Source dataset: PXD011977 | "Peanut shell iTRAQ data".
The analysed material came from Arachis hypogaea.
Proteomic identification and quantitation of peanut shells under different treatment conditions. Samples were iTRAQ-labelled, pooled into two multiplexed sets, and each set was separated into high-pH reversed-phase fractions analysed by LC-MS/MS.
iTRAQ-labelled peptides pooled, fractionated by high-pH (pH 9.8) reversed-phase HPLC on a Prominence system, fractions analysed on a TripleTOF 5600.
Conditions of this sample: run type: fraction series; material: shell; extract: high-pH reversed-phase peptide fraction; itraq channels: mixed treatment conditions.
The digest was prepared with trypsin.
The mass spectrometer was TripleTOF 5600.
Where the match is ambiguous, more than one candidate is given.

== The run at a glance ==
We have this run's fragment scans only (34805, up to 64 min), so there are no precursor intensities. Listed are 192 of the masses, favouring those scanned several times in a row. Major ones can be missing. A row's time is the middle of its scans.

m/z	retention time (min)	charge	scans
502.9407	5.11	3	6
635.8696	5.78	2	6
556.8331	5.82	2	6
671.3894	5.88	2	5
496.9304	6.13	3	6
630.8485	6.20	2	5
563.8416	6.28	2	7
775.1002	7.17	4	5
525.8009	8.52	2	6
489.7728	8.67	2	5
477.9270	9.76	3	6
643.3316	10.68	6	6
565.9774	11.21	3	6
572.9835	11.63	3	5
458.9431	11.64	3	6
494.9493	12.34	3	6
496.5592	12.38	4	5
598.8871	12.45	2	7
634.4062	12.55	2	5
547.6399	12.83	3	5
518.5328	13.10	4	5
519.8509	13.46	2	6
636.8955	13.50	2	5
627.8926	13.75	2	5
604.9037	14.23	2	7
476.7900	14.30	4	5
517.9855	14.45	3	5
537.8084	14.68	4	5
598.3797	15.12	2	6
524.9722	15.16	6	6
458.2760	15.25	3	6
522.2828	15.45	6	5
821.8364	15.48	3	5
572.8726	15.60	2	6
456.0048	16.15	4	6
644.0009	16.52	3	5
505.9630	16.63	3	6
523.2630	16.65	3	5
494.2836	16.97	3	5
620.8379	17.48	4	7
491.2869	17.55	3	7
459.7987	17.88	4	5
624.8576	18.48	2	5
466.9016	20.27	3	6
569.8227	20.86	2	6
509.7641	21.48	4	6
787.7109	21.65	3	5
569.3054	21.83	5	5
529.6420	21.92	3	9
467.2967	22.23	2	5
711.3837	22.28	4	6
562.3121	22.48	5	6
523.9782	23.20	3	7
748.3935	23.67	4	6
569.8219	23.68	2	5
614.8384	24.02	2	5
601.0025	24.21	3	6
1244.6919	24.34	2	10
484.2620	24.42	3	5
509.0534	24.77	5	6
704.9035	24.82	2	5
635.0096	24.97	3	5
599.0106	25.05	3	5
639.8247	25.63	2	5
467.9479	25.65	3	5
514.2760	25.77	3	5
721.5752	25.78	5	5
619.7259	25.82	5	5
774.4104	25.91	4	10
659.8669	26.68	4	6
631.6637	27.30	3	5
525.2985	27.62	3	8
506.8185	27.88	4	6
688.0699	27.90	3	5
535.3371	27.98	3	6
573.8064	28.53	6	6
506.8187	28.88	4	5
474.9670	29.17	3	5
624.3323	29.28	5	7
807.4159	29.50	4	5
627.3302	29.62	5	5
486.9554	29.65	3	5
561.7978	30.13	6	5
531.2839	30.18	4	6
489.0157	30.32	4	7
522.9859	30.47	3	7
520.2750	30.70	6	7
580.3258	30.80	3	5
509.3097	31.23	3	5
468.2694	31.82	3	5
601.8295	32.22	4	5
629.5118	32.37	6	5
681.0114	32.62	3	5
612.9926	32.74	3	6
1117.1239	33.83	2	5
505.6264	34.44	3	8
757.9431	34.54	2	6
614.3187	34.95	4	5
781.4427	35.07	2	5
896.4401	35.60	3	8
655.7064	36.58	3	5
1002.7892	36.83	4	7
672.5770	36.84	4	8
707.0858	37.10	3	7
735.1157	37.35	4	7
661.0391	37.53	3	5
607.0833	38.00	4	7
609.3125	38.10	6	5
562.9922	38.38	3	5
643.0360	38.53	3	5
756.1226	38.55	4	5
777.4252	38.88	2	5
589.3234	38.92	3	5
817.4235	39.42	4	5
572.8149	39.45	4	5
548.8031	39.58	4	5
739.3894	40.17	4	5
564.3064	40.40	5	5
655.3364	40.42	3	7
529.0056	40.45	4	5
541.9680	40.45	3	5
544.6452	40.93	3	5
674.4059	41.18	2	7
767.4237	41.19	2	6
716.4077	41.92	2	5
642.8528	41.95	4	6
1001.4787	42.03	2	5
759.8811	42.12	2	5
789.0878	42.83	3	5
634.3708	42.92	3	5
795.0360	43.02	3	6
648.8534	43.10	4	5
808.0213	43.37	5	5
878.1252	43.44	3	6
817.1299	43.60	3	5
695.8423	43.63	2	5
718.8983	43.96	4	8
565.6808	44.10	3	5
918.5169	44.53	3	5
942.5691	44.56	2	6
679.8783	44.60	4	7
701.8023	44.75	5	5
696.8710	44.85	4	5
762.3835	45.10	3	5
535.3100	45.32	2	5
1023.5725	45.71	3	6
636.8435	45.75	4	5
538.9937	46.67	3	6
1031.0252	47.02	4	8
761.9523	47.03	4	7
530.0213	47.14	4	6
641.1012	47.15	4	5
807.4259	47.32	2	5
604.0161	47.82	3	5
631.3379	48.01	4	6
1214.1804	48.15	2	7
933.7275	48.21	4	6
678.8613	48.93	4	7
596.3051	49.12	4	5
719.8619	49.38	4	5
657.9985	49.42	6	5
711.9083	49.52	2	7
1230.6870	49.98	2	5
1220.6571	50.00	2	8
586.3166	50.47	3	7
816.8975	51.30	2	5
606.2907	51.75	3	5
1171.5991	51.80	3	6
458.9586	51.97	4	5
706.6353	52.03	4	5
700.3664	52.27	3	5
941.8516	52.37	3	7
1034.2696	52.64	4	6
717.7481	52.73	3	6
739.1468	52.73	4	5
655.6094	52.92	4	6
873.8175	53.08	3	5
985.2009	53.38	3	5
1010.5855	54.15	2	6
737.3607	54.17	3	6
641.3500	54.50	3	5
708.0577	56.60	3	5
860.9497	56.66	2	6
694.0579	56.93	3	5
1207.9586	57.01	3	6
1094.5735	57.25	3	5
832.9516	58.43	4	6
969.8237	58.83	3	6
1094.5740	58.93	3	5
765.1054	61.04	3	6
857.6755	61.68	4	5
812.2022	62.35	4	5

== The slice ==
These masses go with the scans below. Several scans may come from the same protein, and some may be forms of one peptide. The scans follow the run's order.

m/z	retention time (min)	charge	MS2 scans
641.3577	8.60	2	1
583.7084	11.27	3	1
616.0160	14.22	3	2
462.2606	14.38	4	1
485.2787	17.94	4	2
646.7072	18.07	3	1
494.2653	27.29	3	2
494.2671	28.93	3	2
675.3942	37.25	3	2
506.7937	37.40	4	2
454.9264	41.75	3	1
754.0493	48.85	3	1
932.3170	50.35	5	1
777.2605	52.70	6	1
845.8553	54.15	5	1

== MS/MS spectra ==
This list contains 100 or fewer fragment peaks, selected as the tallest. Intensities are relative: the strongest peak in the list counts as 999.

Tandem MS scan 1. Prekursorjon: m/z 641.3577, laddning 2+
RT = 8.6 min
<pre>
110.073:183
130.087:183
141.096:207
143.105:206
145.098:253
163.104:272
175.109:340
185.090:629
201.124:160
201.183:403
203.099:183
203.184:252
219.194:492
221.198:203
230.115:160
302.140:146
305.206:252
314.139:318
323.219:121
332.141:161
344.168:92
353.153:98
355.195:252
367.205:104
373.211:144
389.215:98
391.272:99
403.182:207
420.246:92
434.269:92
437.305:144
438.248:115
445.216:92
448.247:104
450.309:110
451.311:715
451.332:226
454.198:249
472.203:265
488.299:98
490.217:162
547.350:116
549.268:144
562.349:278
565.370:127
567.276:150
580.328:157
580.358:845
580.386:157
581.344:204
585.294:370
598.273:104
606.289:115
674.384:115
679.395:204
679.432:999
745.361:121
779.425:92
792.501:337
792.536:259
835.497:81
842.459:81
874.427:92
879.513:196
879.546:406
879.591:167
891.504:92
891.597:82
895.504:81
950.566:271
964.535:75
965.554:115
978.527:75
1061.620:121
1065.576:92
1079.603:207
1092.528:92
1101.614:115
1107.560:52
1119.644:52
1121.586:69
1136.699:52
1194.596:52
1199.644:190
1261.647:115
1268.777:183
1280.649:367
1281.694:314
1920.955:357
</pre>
Best match: TTEASLVEK[iTRAQ8plex]
Posterior probability: 99%
Could also be: none close
From: transketolase (Ahy_B09g099515, A0A444XUY6)
Marked peaks:
y3: 679.432
y2: 580.358
y1: 451.311
b2-H2O: 185.090
y5: 879.546
b6-H2O: 585.294
a2: 175.109
y4: 792.501
b3-H2O: 314.139
precursor: 1281.694
y2-H2O: 562.349
y6: 950.566
b5-H2O: 472.203
cleaved tag: 305.206
b4: 403.182
y7: 1079.603
b2: 203.099
b5: 490.217
b3: 332.141
y7-H2O: 1061.620

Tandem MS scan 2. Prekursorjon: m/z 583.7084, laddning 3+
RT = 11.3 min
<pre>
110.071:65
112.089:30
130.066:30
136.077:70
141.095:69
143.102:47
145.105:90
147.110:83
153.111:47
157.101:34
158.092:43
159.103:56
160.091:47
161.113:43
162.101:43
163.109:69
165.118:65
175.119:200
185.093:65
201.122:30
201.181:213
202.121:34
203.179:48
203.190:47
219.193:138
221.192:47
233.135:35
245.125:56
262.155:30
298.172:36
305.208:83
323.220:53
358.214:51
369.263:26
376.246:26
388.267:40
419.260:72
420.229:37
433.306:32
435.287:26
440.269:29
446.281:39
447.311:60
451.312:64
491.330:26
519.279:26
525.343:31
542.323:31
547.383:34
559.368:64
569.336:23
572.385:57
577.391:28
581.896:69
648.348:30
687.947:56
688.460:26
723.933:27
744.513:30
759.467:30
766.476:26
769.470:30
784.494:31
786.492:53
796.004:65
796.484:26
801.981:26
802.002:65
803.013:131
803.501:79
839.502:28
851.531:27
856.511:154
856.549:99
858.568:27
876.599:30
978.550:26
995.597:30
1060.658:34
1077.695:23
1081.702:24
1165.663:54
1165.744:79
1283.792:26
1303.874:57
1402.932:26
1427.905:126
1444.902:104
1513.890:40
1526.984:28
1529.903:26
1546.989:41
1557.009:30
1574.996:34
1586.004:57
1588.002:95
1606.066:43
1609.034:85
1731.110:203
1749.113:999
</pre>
Best match: [iTRAQ8plex]-K[iTRAQ8plex]RPSILALSR
Posterior probability: 99%
Could also be: none close
From: transketolase (Ahy_B09g099515, A0A444XUY6)
Marked peaks:
y1: 175.119
y8: 856.511
b2 2+: 447.311
b6: 1303.874
b7 2+: 687.947
y2-NH3: 245.125
y3-NH3: 358.214
y1-NH3: 158.092
y4: 446.281
b4-NH3: 1060.658
b9: 1574.996
y5-NH3: 542.323
y9-NH3: 995.597
b2-NH3: 876.599
y2: 262.155
y7: 759.467
b9-H2O: 1557.009
y8-NH3: 839.502
b1 2+: 369.263
b4: 1077.695

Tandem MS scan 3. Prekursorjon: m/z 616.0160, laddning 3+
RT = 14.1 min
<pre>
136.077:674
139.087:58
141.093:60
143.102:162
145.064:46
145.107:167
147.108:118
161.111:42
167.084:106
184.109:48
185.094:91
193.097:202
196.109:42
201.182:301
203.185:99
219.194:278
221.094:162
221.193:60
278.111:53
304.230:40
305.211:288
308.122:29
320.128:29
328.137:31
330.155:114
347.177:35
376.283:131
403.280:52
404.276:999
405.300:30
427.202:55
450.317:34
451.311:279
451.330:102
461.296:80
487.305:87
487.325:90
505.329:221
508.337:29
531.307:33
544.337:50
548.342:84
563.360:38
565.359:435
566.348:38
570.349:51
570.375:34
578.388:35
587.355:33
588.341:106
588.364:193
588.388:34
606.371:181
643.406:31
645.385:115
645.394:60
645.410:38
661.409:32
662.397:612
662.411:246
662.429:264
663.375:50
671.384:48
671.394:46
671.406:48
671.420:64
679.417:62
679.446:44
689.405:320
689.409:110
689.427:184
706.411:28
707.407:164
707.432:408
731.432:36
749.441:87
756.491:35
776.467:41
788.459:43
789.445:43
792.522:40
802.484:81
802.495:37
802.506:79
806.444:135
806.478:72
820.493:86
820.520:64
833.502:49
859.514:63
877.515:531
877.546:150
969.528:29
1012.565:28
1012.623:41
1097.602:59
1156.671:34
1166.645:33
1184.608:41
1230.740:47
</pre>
Best match: [iTRAQ8plex]-VTTTIGYGSPNK[iTRAQ8plex]
Posterior probability: 99%
Could also be: none close
From: transketolase (Ahy_B09g099515, A0A444XUY6)
Marked peaks:
b1: 404.276
imm(Y): 136.077
b6: 877.515
y2: 565.359
b4: 707.432
cleaved tag: 305.211
y1: 451.311
y3: 662.411
b2: 505.329
b3-H2O: 588.364
b3: 606.371
a1: 376.283
y3-NH3: 645.385
b4-H2O: 689.409
b2-H2O: 487.325
y4: 749.441
y2-NH3: 548.342
y5: 806.478
b5: 820.520
b6-H2O: 859.514
b8: 1097.602
int. GYG: 278.111
y5-H2O: 788.459
y5-NH3: 789.445
b5-H2O: 802.495
y4-H2O: 731.432
a3: 578.388
b9-H2O: 1166.645
int. YGS: 308.122
y6: 969.528

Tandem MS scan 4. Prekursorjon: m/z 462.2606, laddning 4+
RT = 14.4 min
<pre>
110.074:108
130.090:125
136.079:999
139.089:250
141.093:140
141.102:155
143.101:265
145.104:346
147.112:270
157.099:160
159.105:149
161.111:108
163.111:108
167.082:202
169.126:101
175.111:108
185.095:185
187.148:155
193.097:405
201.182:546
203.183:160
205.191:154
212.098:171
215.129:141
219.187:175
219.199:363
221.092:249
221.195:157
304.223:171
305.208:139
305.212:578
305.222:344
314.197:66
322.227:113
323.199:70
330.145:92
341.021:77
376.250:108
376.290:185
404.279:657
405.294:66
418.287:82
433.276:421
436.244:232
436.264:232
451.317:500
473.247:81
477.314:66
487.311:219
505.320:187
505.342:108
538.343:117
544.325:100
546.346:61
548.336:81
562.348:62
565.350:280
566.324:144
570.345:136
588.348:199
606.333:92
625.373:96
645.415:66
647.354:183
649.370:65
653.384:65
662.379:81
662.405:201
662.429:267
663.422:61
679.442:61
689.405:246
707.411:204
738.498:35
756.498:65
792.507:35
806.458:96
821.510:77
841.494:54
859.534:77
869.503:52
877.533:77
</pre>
Same neutral mass as scan 3, in a different charge state and at about the same time. Recurring here: that scan's b1, b2, b6, y1, y2 and y3.
Best match: [iTRAQ8plex]-VTTTIGYGSPNK[iTRAQ8plex]
Posterior probability: 99%
Could also be: none close
From: transketolase (Ahy_B09g099515, A0A444XUY6)
Marked peaks:
imm(Y): 136.079
b1: 404.279
y1: 451.317
y2: 565.350
b4-H2O: 689.405
b2-H2O: 487.311
b4: 707.411
y3: 662.405
b3-H2O: 588.348
b2: 505.320
a1: 376.290
cleaved tag: 305.208
y5: 806.458
y2-NH3: 548.336
b6-H2O: 859.534
b6: 877.533
y3-NH3 2+: 323.199

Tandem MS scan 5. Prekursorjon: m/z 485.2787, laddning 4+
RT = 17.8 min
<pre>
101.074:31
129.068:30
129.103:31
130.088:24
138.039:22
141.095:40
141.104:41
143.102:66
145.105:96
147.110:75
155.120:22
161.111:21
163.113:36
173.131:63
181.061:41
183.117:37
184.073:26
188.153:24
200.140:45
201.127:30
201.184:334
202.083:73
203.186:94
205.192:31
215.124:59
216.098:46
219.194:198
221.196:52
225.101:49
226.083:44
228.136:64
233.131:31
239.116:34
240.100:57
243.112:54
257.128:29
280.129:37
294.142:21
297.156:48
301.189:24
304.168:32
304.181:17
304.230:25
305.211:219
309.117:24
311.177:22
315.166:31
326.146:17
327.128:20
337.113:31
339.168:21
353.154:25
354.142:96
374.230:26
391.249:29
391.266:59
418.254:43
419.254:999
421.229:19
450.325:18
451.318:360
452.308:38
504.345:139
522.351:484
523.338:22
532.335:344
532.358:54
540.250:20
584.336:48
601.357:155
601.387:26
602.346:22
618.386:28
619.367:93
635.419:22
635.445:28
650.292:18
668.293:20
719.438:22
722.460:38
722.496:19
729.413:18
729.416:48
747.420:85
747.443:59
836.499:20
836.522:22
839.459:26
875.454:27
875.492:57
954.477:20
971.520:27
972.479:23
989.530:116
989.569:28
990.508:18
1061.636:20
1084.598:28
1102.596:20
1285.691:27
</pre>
Best match: [iTRAQ8plex]-NLSQQNLNSLAK[iTRAQ8plex]
Posterior probability: 99%
Could also be: none close
From: transketolase (Ahy_B09g099515, A0A444XUY6)
Marked peaks:
b1: 419.254
y2: 522.351
y1: 451.318
b2: 532.335
cleaved tag: 305.211
b3-H2O: 601.357
a2: 504.345
b6: 989.530
b3: 619.367
b4: 747.420
int. NS: 202.083
a1: 391.266
b5: 875.492
b4-H2O: 729.416
int. LNS-H2O: 297.156
int. SQ: 216.098
y4: 722.460
int. LNS: 315.166
b7-H2O: 1084.598
y3: 635.445
b6-H2O: 971.520
b9-H2O: 1285.691
b3-NH3: 602.346
y5: 836.522
b7: 1102.596

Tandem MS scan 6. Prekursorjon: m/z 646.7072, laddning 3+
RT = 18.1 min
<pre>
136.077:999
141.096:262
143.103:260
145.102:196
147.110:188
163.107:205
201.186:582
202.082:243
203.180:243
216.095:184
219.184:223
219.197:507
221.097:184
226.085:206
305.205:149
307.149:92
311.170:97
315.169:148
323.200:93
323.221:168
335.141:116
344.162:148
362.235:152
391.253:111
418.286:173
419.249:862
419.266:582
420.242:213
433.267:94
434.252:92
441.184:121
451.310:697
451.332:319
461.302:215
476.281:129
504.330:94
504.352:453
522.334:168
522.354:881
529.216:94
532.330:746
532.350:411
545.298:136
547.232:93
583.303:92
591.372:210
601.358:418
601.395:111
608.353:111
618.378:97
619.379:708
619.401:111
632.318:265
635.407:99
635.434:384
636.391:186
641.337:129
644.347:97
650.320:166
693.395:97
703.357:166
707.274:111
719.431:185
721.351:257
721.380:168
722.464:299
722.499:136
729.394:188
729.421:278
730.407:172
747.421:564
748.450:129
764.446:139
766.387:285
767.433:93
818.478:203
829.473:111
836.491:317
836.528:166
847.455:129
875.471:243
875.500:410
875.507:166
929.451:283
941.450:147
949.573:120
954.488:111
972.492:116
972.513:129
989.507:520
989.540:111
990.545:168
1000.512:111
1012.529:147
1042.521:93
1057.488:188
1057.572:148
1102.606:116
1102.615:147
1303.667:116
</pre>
Same neutral mass as scan 5, in a different charge state and at about the same time. Shared peaks include that scan's b5, b6, b7, y1, y2, y3, y4 and y5.
Best match: [iTRAQ8plex]-NLSQQNLNSLAK[iTRAQ8plex]
Posterior probability: 99%
Could also be: none close
From: transketolase (Ahy_B09g099515, A0A444XUY6)
Marked peaks:
y2: 522.354
b1: 419.249
b2: 532.330
b3: 619.379
y1: 451.310
b4: 747.421
a2: 504.352
b3-H2O: 601.358
b5: 875.500
y3: 635.434
y4: 722.464
b4-H2O: 729.421
a3: 591.372
a4: 719.431
b4-NH3: 730.407
y5: 836.528
b7: 1102.615
b6-NH3: 972.513
y6: 949.573
b9: 1303.667
a1: 391.253
b6: 989.540

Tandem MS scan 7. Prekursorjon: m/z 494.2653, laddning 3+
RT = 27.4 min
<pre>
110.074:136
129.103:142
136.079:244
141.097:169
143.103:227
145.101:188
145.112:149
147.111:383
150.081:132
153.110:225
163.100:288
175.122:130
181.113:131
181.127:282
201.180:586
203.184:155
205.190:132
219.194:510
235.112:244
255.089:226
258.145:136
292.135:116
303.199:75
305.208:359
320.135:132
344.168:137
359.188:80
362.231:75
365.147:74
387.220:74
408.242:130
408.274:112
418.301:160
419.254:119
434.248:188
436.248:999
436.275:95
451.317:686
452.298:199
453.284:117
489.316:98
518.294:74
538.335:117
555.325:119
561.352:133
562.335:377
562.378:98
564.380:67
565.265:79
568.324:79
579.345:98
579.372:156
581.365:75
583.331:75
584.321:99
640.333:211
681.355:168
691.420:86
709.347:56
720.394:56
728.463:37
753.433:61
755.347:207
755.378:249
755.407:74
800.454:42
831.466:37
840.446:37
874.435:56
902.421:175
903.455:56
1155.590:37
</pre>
Best match: [iTRAQ8plex]-MFGDFQK[iTRAQ8plex]
Posterior probability: 98%
Could also be: none close
From: transketolase (Ahy_B09g099515, A0A444XUY6)
Marked peaks:
b1: 436.248
y1: 451.317
y2-NH3: 562.335
cleaved tag: 305.208
b4: 755.378
b3: 640.333
b5: 902.421
y2: 579.372
a2: 555.325
b2: 583.331
a5: 874.435

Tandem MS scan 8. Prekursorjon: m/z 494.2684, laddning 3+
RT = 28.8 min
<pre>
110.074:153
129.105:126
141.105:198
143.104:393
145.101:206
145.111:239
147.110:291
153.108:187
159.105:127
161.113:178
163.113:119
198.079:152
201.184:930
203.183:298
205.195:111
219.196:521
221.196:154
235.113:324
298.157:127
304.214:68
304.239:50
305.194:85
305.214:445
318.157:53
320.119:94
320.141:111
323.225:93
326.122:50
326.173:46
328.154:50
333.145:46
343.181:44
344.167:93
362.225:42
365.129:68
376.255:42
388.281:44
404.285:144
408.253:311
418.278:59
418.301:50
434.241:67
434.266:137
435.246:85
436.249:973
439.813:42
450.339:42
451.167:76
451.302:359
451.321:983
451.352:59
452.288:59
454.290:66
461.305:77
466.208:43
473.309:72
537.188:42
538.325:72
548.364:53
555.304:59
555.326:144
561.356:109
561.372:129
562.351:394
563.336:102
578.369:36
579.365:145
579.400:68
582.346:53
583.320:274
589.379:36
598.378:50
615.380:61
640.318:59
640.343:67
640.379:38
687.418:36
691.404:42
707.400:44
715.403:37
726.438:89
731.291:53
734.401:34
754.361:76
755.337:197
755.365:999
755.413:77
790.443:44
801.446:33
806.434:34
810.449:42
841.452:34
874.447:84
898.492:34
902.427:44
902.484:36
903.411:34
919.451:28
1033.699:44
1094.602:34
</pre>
The same precursor as scan 7. Recurring here: that scan's b1, b2, b3, b4, b5, y1 and y2.
Best match: [iTRAQ8plex]-MFGDFQK[iTRAQ8plex]
Posterior probability: 99%
Could also be: none close
From: transketolase (Ahy_B09g099515, A0A444XUY6)
Marked peaks:
b4: 755.365
y1: 451.321
b1: 436.249
y2-NH3: 562.351
a1: 408.253
b2: 583.320
y2: 579.365
a2: 555.326
y3: 726.438
b3: 640.343
b5: 902.427
y4: 841.452
y5: 898.492

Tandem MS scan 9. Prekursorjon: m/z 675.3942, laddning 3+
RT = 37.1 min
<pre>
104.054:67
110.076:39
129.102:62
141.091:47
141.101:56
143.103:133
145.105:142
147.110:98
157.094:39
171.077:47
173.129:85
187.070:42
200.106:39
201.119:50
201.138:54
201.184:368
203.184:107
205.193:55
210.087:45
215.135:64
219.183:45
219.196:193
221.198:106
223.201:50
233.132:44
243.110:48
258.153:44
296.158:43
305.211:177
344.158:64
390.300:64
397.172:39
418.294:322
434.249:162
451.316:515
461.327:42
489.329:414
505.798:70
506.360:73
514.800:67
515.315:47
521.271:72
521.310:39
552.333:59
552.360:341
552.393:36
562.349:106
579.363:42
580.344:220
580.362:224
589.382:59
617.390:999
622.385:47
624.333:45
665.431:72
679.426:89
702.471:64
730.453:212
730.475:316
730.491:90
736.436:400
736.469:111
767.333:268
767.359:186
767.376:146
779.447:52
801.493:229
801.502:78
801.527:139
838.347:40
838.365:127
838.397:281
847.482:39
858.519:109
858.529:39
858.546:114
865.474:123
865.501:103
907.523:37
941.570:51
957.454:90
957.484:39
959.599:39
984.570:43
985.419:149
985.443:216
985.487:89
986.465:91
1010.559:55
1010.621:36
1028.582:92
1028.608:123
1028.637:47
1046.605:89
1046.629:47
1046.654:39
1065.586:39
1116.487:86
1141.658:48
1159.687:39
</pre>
Best match: [iTRAQ8plex]-LAQLAGTSIEGVEK[iTRAQ8plex]
Posterior probability: 99%
Could also be: none close
From: a variant or close relative of transketolase (Ahy_B09g099515, A0A444XUY6)
Marked peaks:
b3: 617.390
y1: 451.316
b2: 489.329
y4: 736.436
b1: 418.294
b4: 730.475
y2: 580.362
cleaved tag: 305.211
b8-H2O: 1028.608
y2-H2O: 562.349
y5: 865.501
y3: 679.426
b8: 1046.605
b5: 801.502
a1: 390.300
b7-H2O: 941.570
y5-H2O: 847.482
b6: 858.529
b7: 959.599
y7: 1065.586
b9: 1159.687

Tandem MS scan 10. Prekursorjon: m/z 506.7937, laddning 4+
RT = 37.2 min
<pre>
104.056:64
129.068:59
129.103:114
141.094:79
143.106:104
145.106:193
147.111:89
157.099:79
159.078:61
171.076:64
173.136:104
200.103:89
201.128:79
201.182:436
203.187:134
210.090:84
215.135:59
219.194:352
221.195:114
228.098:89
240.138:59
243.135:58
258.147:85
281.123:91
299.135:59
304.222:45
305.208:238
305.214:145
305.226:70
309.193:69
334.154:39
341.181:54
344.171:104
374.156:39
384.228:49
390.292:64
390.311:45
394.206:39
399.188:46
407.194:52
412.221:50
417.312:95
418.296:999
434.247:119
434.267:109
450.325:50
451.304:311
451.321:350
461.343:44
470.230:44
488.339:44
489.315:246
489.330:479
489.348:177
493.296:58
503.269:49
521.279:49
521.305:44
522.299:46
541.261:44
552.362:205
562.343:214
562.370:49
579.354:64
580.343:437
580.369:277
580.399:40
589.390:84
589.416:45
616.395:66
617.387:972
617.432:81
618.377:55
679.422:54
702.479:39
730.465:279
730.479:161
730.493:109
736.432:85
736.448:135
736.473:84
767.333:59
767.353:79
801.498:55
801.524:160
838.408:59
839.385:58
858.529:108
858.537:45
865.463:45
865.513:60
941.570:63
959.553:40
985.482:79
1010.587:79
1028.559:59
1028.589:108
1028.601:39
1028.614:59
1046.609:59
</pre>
Same neutral mass as scan 9, in a different charge state and at about the same time. The peaks in common include that scan's b3, b4, b6, b8, y1, y2, y3 and y4.
Best match: [iTRAQ8plex]-LAQLAGTSIEGVEK[iTRAQ8plex]
Posterior probability: 99%
Could also be: none close
From: a variant or close relative of transketolase (Ahy_B09g099515, A0A444XUY6)
Marked peaks:
b1: 418.296
b3: 617.387
b2: 489.330
y1: 451.321
y2: 580.369
y2-H2O: 562.343
b4: 730.479
b5: 801.524
cleaved tag: 305.214
y4: 736.448
a3: 589.390
b7-H2O: 941.570
b8: 1046.609
y3: 679.422
b6: 858.537
a2: 461.343
a4: 702.479
b8-H2O: 1028.601

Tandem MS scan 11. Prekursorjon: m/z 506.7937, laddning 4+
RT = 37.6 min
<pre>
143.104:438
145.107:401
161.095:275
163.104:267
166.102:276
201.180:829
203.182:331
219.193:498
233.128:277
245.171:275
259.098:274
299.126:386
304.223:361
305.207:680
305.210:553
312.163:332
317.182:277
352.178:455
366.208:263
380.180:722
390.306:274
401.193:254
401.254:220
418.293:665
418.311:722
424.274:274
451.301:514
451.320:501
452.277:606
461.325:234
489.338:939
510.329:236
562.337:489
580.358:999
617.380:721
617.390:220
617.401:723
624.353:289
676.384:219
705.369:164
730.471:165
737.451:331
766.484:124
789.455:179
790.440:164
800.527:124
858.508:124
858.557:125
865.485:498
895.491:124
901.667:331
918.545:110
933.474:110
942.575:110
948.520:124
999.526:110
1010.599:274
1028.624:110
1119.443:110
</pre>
The same precursor as scan 10 and at about the same time. The peaks in common include scan 10's b1, b2, b3, b4, y1 and y2.
Best match: [iTRAQ8plex]-LAQLAGTSIEGVEK[iTRAQ8plex]
Posterior probability: 99%
Could also be: none close
From: a variant or close relative of transketolase (Ahy_B09g099515, A0A444XUY6)
Marked peaks:
y2: 580.358
b2: 489.338
b1: 418.293
cleaved tag: 305.210
y1: 451.320
y5: 865.485
a1: 390.306
b3: 617.390
b4: 730.471
b7-NH3: 942.575
b8-H2O: 1028.624

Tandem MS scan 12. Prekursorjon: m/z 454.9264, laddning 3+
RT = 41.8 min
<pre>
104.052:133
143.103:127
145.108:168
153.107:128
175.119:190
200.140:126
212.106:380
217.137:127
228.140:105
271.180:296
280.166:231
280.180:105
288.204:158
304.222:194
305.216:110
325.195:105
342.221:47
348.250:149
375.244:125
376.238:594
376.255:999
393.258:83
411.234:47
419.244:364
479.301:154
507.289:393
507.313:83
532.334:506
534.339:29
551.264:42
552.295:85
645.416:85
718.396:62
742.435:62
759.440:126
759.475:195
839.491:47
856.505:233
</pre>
Best match: [iTRAQ8plex]-AMPNILMLR
Posterior probability: 99%
Could also be: none close
From: transketolase (Ahy_B09g099515, A0A444XUY6)
Marked peaks:
b1: 376.255
y4: 532.334
b2: 507.289
y3: 419.244
y2-NH3: 271.180
y7: 856.505
y1: 175.119
y2: 288.204
a2: 479.301
a1: 348.250
imm(M): 104.052
y6: 759.440
y5: 645.416
b4: 718.396
y6-NH3: 742.435
y7-NH3: 839.491

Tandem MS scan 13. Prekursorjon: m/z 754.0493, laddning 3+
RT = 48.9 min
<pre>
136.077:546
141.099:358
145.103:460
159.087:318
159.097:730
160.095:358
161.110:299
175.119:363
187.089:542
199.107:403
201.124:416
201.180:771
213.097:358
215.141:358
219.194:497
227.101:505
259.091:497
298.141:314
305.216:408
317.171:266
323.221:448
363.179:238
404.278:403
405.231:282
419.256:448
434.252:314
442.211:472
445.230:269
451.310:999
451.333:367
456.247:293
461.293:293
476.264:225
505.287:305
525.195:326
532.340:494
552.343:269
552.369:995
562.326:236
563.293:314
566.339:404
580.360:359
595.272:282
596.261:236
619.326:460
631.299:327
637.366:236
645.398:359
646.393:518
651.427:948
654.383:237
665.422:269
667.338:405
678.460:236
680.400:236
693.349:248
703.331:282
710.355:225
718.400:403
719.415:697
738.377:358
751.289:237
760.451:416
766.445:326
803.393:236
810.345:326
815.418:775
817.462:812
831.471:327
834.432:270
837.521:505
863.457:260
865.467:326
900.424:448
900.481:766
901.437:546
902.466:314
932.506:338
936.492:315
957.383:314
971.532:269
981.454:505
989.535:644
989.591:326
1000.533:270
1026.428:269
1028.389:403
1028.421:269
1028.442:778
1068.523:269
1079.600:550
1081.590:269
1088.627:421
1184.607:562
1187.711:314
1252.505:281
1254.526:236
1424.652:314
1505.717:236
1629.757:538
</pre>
Best match: [iTRAQ8plex]-EAGGVVFDLSGADFDITSR
Posterior probability: 80%
Could also be: none close
From: Inositol-1-monophosphatase (Ahy_A01g000702, A0A445EKY2), if the peptide is right
Marked peaks:
b6: 817.462
y9: 981.454
b4: 619.326
b5: 718.400
y1: 175.119
y6: 738.377
b1: 434.252
b2: 505.287

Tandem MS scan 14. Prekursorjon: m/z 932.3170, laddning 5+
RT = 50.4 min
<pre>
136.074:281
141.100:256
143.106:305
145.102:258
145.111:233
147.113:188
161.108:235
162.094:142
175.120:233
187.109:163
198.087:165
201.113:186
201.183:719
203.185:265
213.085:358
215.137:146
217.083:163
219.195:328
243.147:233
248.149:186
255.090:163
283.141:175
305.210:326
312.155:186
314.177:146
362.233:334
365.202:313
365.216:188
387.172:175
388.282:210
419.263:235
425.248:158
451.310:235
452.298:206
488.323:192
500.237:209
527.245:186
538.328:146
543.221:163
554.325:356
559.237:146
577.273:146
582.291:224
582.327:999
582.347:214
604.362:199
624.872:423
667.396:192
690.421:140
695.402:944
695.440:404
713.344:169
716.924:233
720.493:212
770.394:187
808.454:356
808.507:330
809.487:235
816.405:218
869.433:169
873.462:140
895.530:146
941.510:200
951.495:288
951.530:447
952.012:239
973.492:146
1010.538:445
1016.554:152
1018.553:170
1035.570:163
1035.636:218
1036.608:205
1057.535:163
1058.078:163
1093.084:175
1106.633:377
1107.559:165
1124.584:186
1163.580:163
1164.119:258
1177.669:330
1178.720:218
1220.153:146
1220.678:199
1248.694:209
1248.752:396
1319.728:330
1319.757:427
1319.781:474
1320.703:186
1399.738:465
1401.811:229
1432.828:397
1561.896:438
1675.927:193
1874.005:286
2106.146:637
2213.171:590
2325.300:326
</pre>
Best match: [iTRAQ8plex]-GGYIISDNSSGNK[iTRAQ8plex]PDVILIGTGSELEIAAAAGEEIRK[iTRAQ8plex]
Posterior probability: 50%
Could also be: [iTRAQ8plex]-GGYIISDNSSGNK[iTRAQ8plex]PDVILIGTGSELEIAAAAGEELRK[iTRAQ8plex] (50%)
The I/L forms fit the peaks equally well.
From: transketolase (Ahy_B09g099515, A0A444XUY6)
Marked peaks (best match):
b3: 582.327
b4: 695.402
y18: 2106.146
b16: 2213.171
b7: 1010.538
y12: 1561.896
y10: 1319.757
y9 2+: 624.872
y11: 1432.828
y7: 1106.633
a3: 554.325
b1: 362.233
y8: 1177.669
cleaved tag: 305.210
b13 2+: 951.495
y15-NH3: 1874.005
imm(Y): 136.074
b2: 419.263
y1: 451.310
y11 2+: 716.924
y3: 720.493
int. PDV: 312.155
b8: 1124.584
b8-NH3: 1107.559
b15 2+: 1057.535
y17-NH3 2+: 1016.554
b6: 895.530
b18 2+: 1220.153

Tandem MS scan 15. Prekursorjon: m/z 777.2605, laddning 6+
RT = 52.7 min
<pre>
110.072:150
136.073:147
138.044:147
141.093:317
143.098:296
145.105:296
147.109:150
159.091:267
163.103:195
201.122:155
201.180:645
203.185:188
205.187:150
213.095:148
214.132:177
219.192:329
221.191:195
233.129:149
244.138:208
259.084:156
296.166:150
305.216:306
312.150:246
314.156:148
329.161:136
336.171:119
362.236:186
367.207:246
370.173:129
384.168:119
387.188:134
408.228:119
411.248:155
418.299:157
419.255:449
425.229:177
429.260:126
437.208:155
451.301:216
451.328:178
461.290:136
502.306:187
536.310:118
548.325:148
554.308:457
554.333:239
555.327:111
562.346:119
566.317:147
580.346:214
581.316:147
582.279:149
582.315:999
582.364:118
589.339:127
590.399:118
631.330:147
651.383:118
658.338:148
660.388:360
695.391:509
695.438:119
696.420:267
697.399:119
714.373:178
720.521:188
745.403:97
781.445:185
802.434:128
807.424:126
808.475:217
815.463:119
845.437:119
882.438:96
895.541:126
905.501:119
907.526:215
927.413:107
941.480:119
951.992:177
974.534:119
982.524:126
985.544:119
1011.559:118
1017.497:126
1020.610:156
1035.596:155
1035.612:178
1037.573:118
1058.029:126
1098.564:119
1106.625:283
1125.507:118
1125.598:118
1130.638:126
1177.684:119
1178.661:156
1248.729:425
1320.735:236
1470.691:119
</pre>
Best match: [iTRAQ8plex]-GGYIISDN[Deamidated]SSGNK[iTRAQ8plex]PDVILIGTGSELEIAAAAGEEIRK[iTRAQ8plex]
Posterior probability: 30%
Could also be: [iTRAQ8plex]-GGYIISDN[Deamidated]SSGNK[iTRAQ8plex]PDVILIGTGSELEIAAAAGEELRK[iTRAQ8plex] (30%); [iTRAQ8plex]-GGYIISDNSSGN[Deamidated]K[iTRAQ8plex]PDVILIGTGSELEIAAAAGEEIRK[iTRAQ8plex] (25%)
From: transketolase (Ahy_B09g099515, A0A444XUY6)
Marked peaks (best match):
b3: 582.315
b4: 695.391
b2: 419.255
y9: 1248.729
y10 2+: 660.388
y7: 1106.625
a3: 554.333
b5: 808.475
y8-H2O 2+: 580.346
b1: 362.236
y12 2+: 781.445
y6: 1035.612
b13 2+: 951.992
y29 3+: 1178.661
imm(Y): 136.073
int. GSEL: 387.188
y8 2+: 589.339
b15 2+: 1058.029
y16 2+: 974.534
b16-H2O 2+: 1098.564
y8: 1177.684
b12: 1470.691
y2-NH3: 590.399
y10-H2O 2+: 651.383

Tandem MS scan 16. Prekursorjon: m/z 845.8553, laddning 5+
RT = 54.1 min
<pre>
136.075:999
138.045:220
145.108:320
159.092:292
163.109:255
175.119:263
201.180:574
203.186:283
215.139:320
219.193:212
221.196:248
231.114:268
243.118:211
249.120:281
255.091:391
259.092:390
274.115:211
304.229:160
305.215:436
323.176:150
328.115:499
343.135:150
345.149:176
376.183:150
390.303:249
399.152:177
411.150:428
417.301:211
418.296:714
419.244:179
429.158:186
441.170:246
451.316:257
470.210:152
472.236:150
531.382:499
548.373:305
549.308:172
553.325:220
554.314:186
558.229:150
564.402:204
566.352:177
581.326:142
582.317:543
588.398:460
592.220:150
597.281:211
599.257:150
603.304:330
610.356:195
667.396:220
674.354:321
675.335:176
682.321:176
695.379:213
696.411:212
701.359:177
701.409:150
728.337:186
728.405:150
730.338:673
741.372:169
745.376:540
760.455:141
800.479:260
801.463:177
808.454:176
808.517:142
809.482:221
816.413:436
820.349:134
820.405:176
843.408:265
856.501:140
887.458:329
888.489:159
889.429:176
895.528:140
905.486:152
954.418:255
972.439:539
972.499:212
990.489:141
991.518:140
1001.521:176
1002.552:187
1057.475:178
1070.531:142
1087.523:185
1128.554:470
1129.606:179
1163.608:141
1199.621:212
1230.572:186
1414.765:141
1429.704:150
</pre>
Best match: [iTRAQ8plex]-GGYIISDNSSGNK[iTRAQ8plex]PDVILIGTGSELEIAAAAGEEIR
Posterior probability: 45%
Could also be: [iTRAQ8plex]-GGYIISDNSSGNK[iTRAQ8plex]PDVILIGTGSELEIAAAAGEELR (45%)
The I/L forms fit the peaks equally well.
From: transketolase (Ahy_B09g099515, A0A444XUY6)
Marked peaks (best match):
imm(Y): 136.075
b3: 582.317
y7: 745.376
y8: 816.413
y5: 603.304
y9: 887.458
y6: 674.354
y1: 175.119
a3: 554.314
y11: 1129.606
b17 2+: 1163.608
b6: 895.528
b14-NH3 2+: 991.518

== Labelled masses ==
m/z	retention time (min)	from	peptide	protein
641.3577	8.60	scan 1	TTEASLVEK[iTRAQ8plex]	transketolase (A0A444XUY6)
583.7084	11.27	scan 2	[iTRAQ8plex]-K[iTRAQ8plex]RPSILALSR	transketolase (A0A444XUY6)
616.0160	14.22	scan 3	[iTRAQ8plex]-VTTTIGYGSPNK[iTRAQ8plex]	transketolase (A0A444XUY6)
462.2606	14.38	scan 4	[iTRAQ8plex]-VTTTIGYGSPNK[iTRAQ8plex]	transketolase (A0A444XUY6)
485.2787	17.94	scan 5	[iTRAQ8plex]-NLSQQNLNSLAK[iTRAQ8plex]	transketolase (A0A444XUY6)
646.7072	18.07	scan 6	[iTRAQ8plex]-NLSQQNLNSLAK[iTRAQ8plex]	transketolase (A0A444XUY6)
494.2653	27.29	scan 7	[iTRAQ8plex]-MFGDFQK[iTRAQ8plex]	transketolase (A0A444XUY6)
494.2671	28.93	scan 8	[iTRAQ8plex]-MFGDFQK[iTRAQ8plex]	transketolase (A0A444XUY6)
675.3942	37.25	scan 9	[iTRAQ8plex]-LAQLAGTSIEGVEK[iTRAQ8plex]	a variant or close relative of transketolase (A0A444XUY6)
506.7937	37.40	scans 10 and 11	[iTRAQ8plex]-LAQLAGTSIEGVEK[iTRAQ8plex]	a variant or close relative of transketolase (A0A444XUY6)
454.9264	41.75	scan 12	[iTRAQ8plex]-AMPNILMLR	transketolase (A0A444XUY6)
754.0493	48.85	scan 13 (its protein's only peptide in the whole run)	[iTRAQ8plex]-EAGGVVFDLSGADFDITSR (uncertain)	Inositol-1-monophosphatase (A0A445EKY2), if the peptide is right (rests on one peptide)
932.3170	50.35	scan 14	[iTRAQ8plex]-GGYIISDNSSGNK[iTRAQ8plex]PDVILIGTGSELEIAAAAGEEIRK[iTRAQ8plex] (I or L uncertain)	transketolase (A0A444XUY6)
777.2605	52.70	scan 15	[iTRAQ8plex]-GGYIISDN[Deamidated]SSGNK[iTRAQ8plex]PDVILIGTGSELEIAAAAGEEIRK[iTRAQ8plex] (site uncertain)	transketolase (A0A444XUY6)
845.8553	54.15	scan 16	[iTRAQ8plex]-GGYIISDNSSGNK[iTRAQ8plex]PDVILIGTGSELEIAAAAGEEIR (I or L uncertain)	transketolase (A0A444XUY6)

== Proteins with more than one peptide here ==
- Scans 1, 2, 3, 4, 5, 6, 7, 8, 9, 10, 11, 12, 14, 15 and 16: 9 peptides of transketolase (Ahy_B09g099515, A0A444XUY6) or of its close relatives.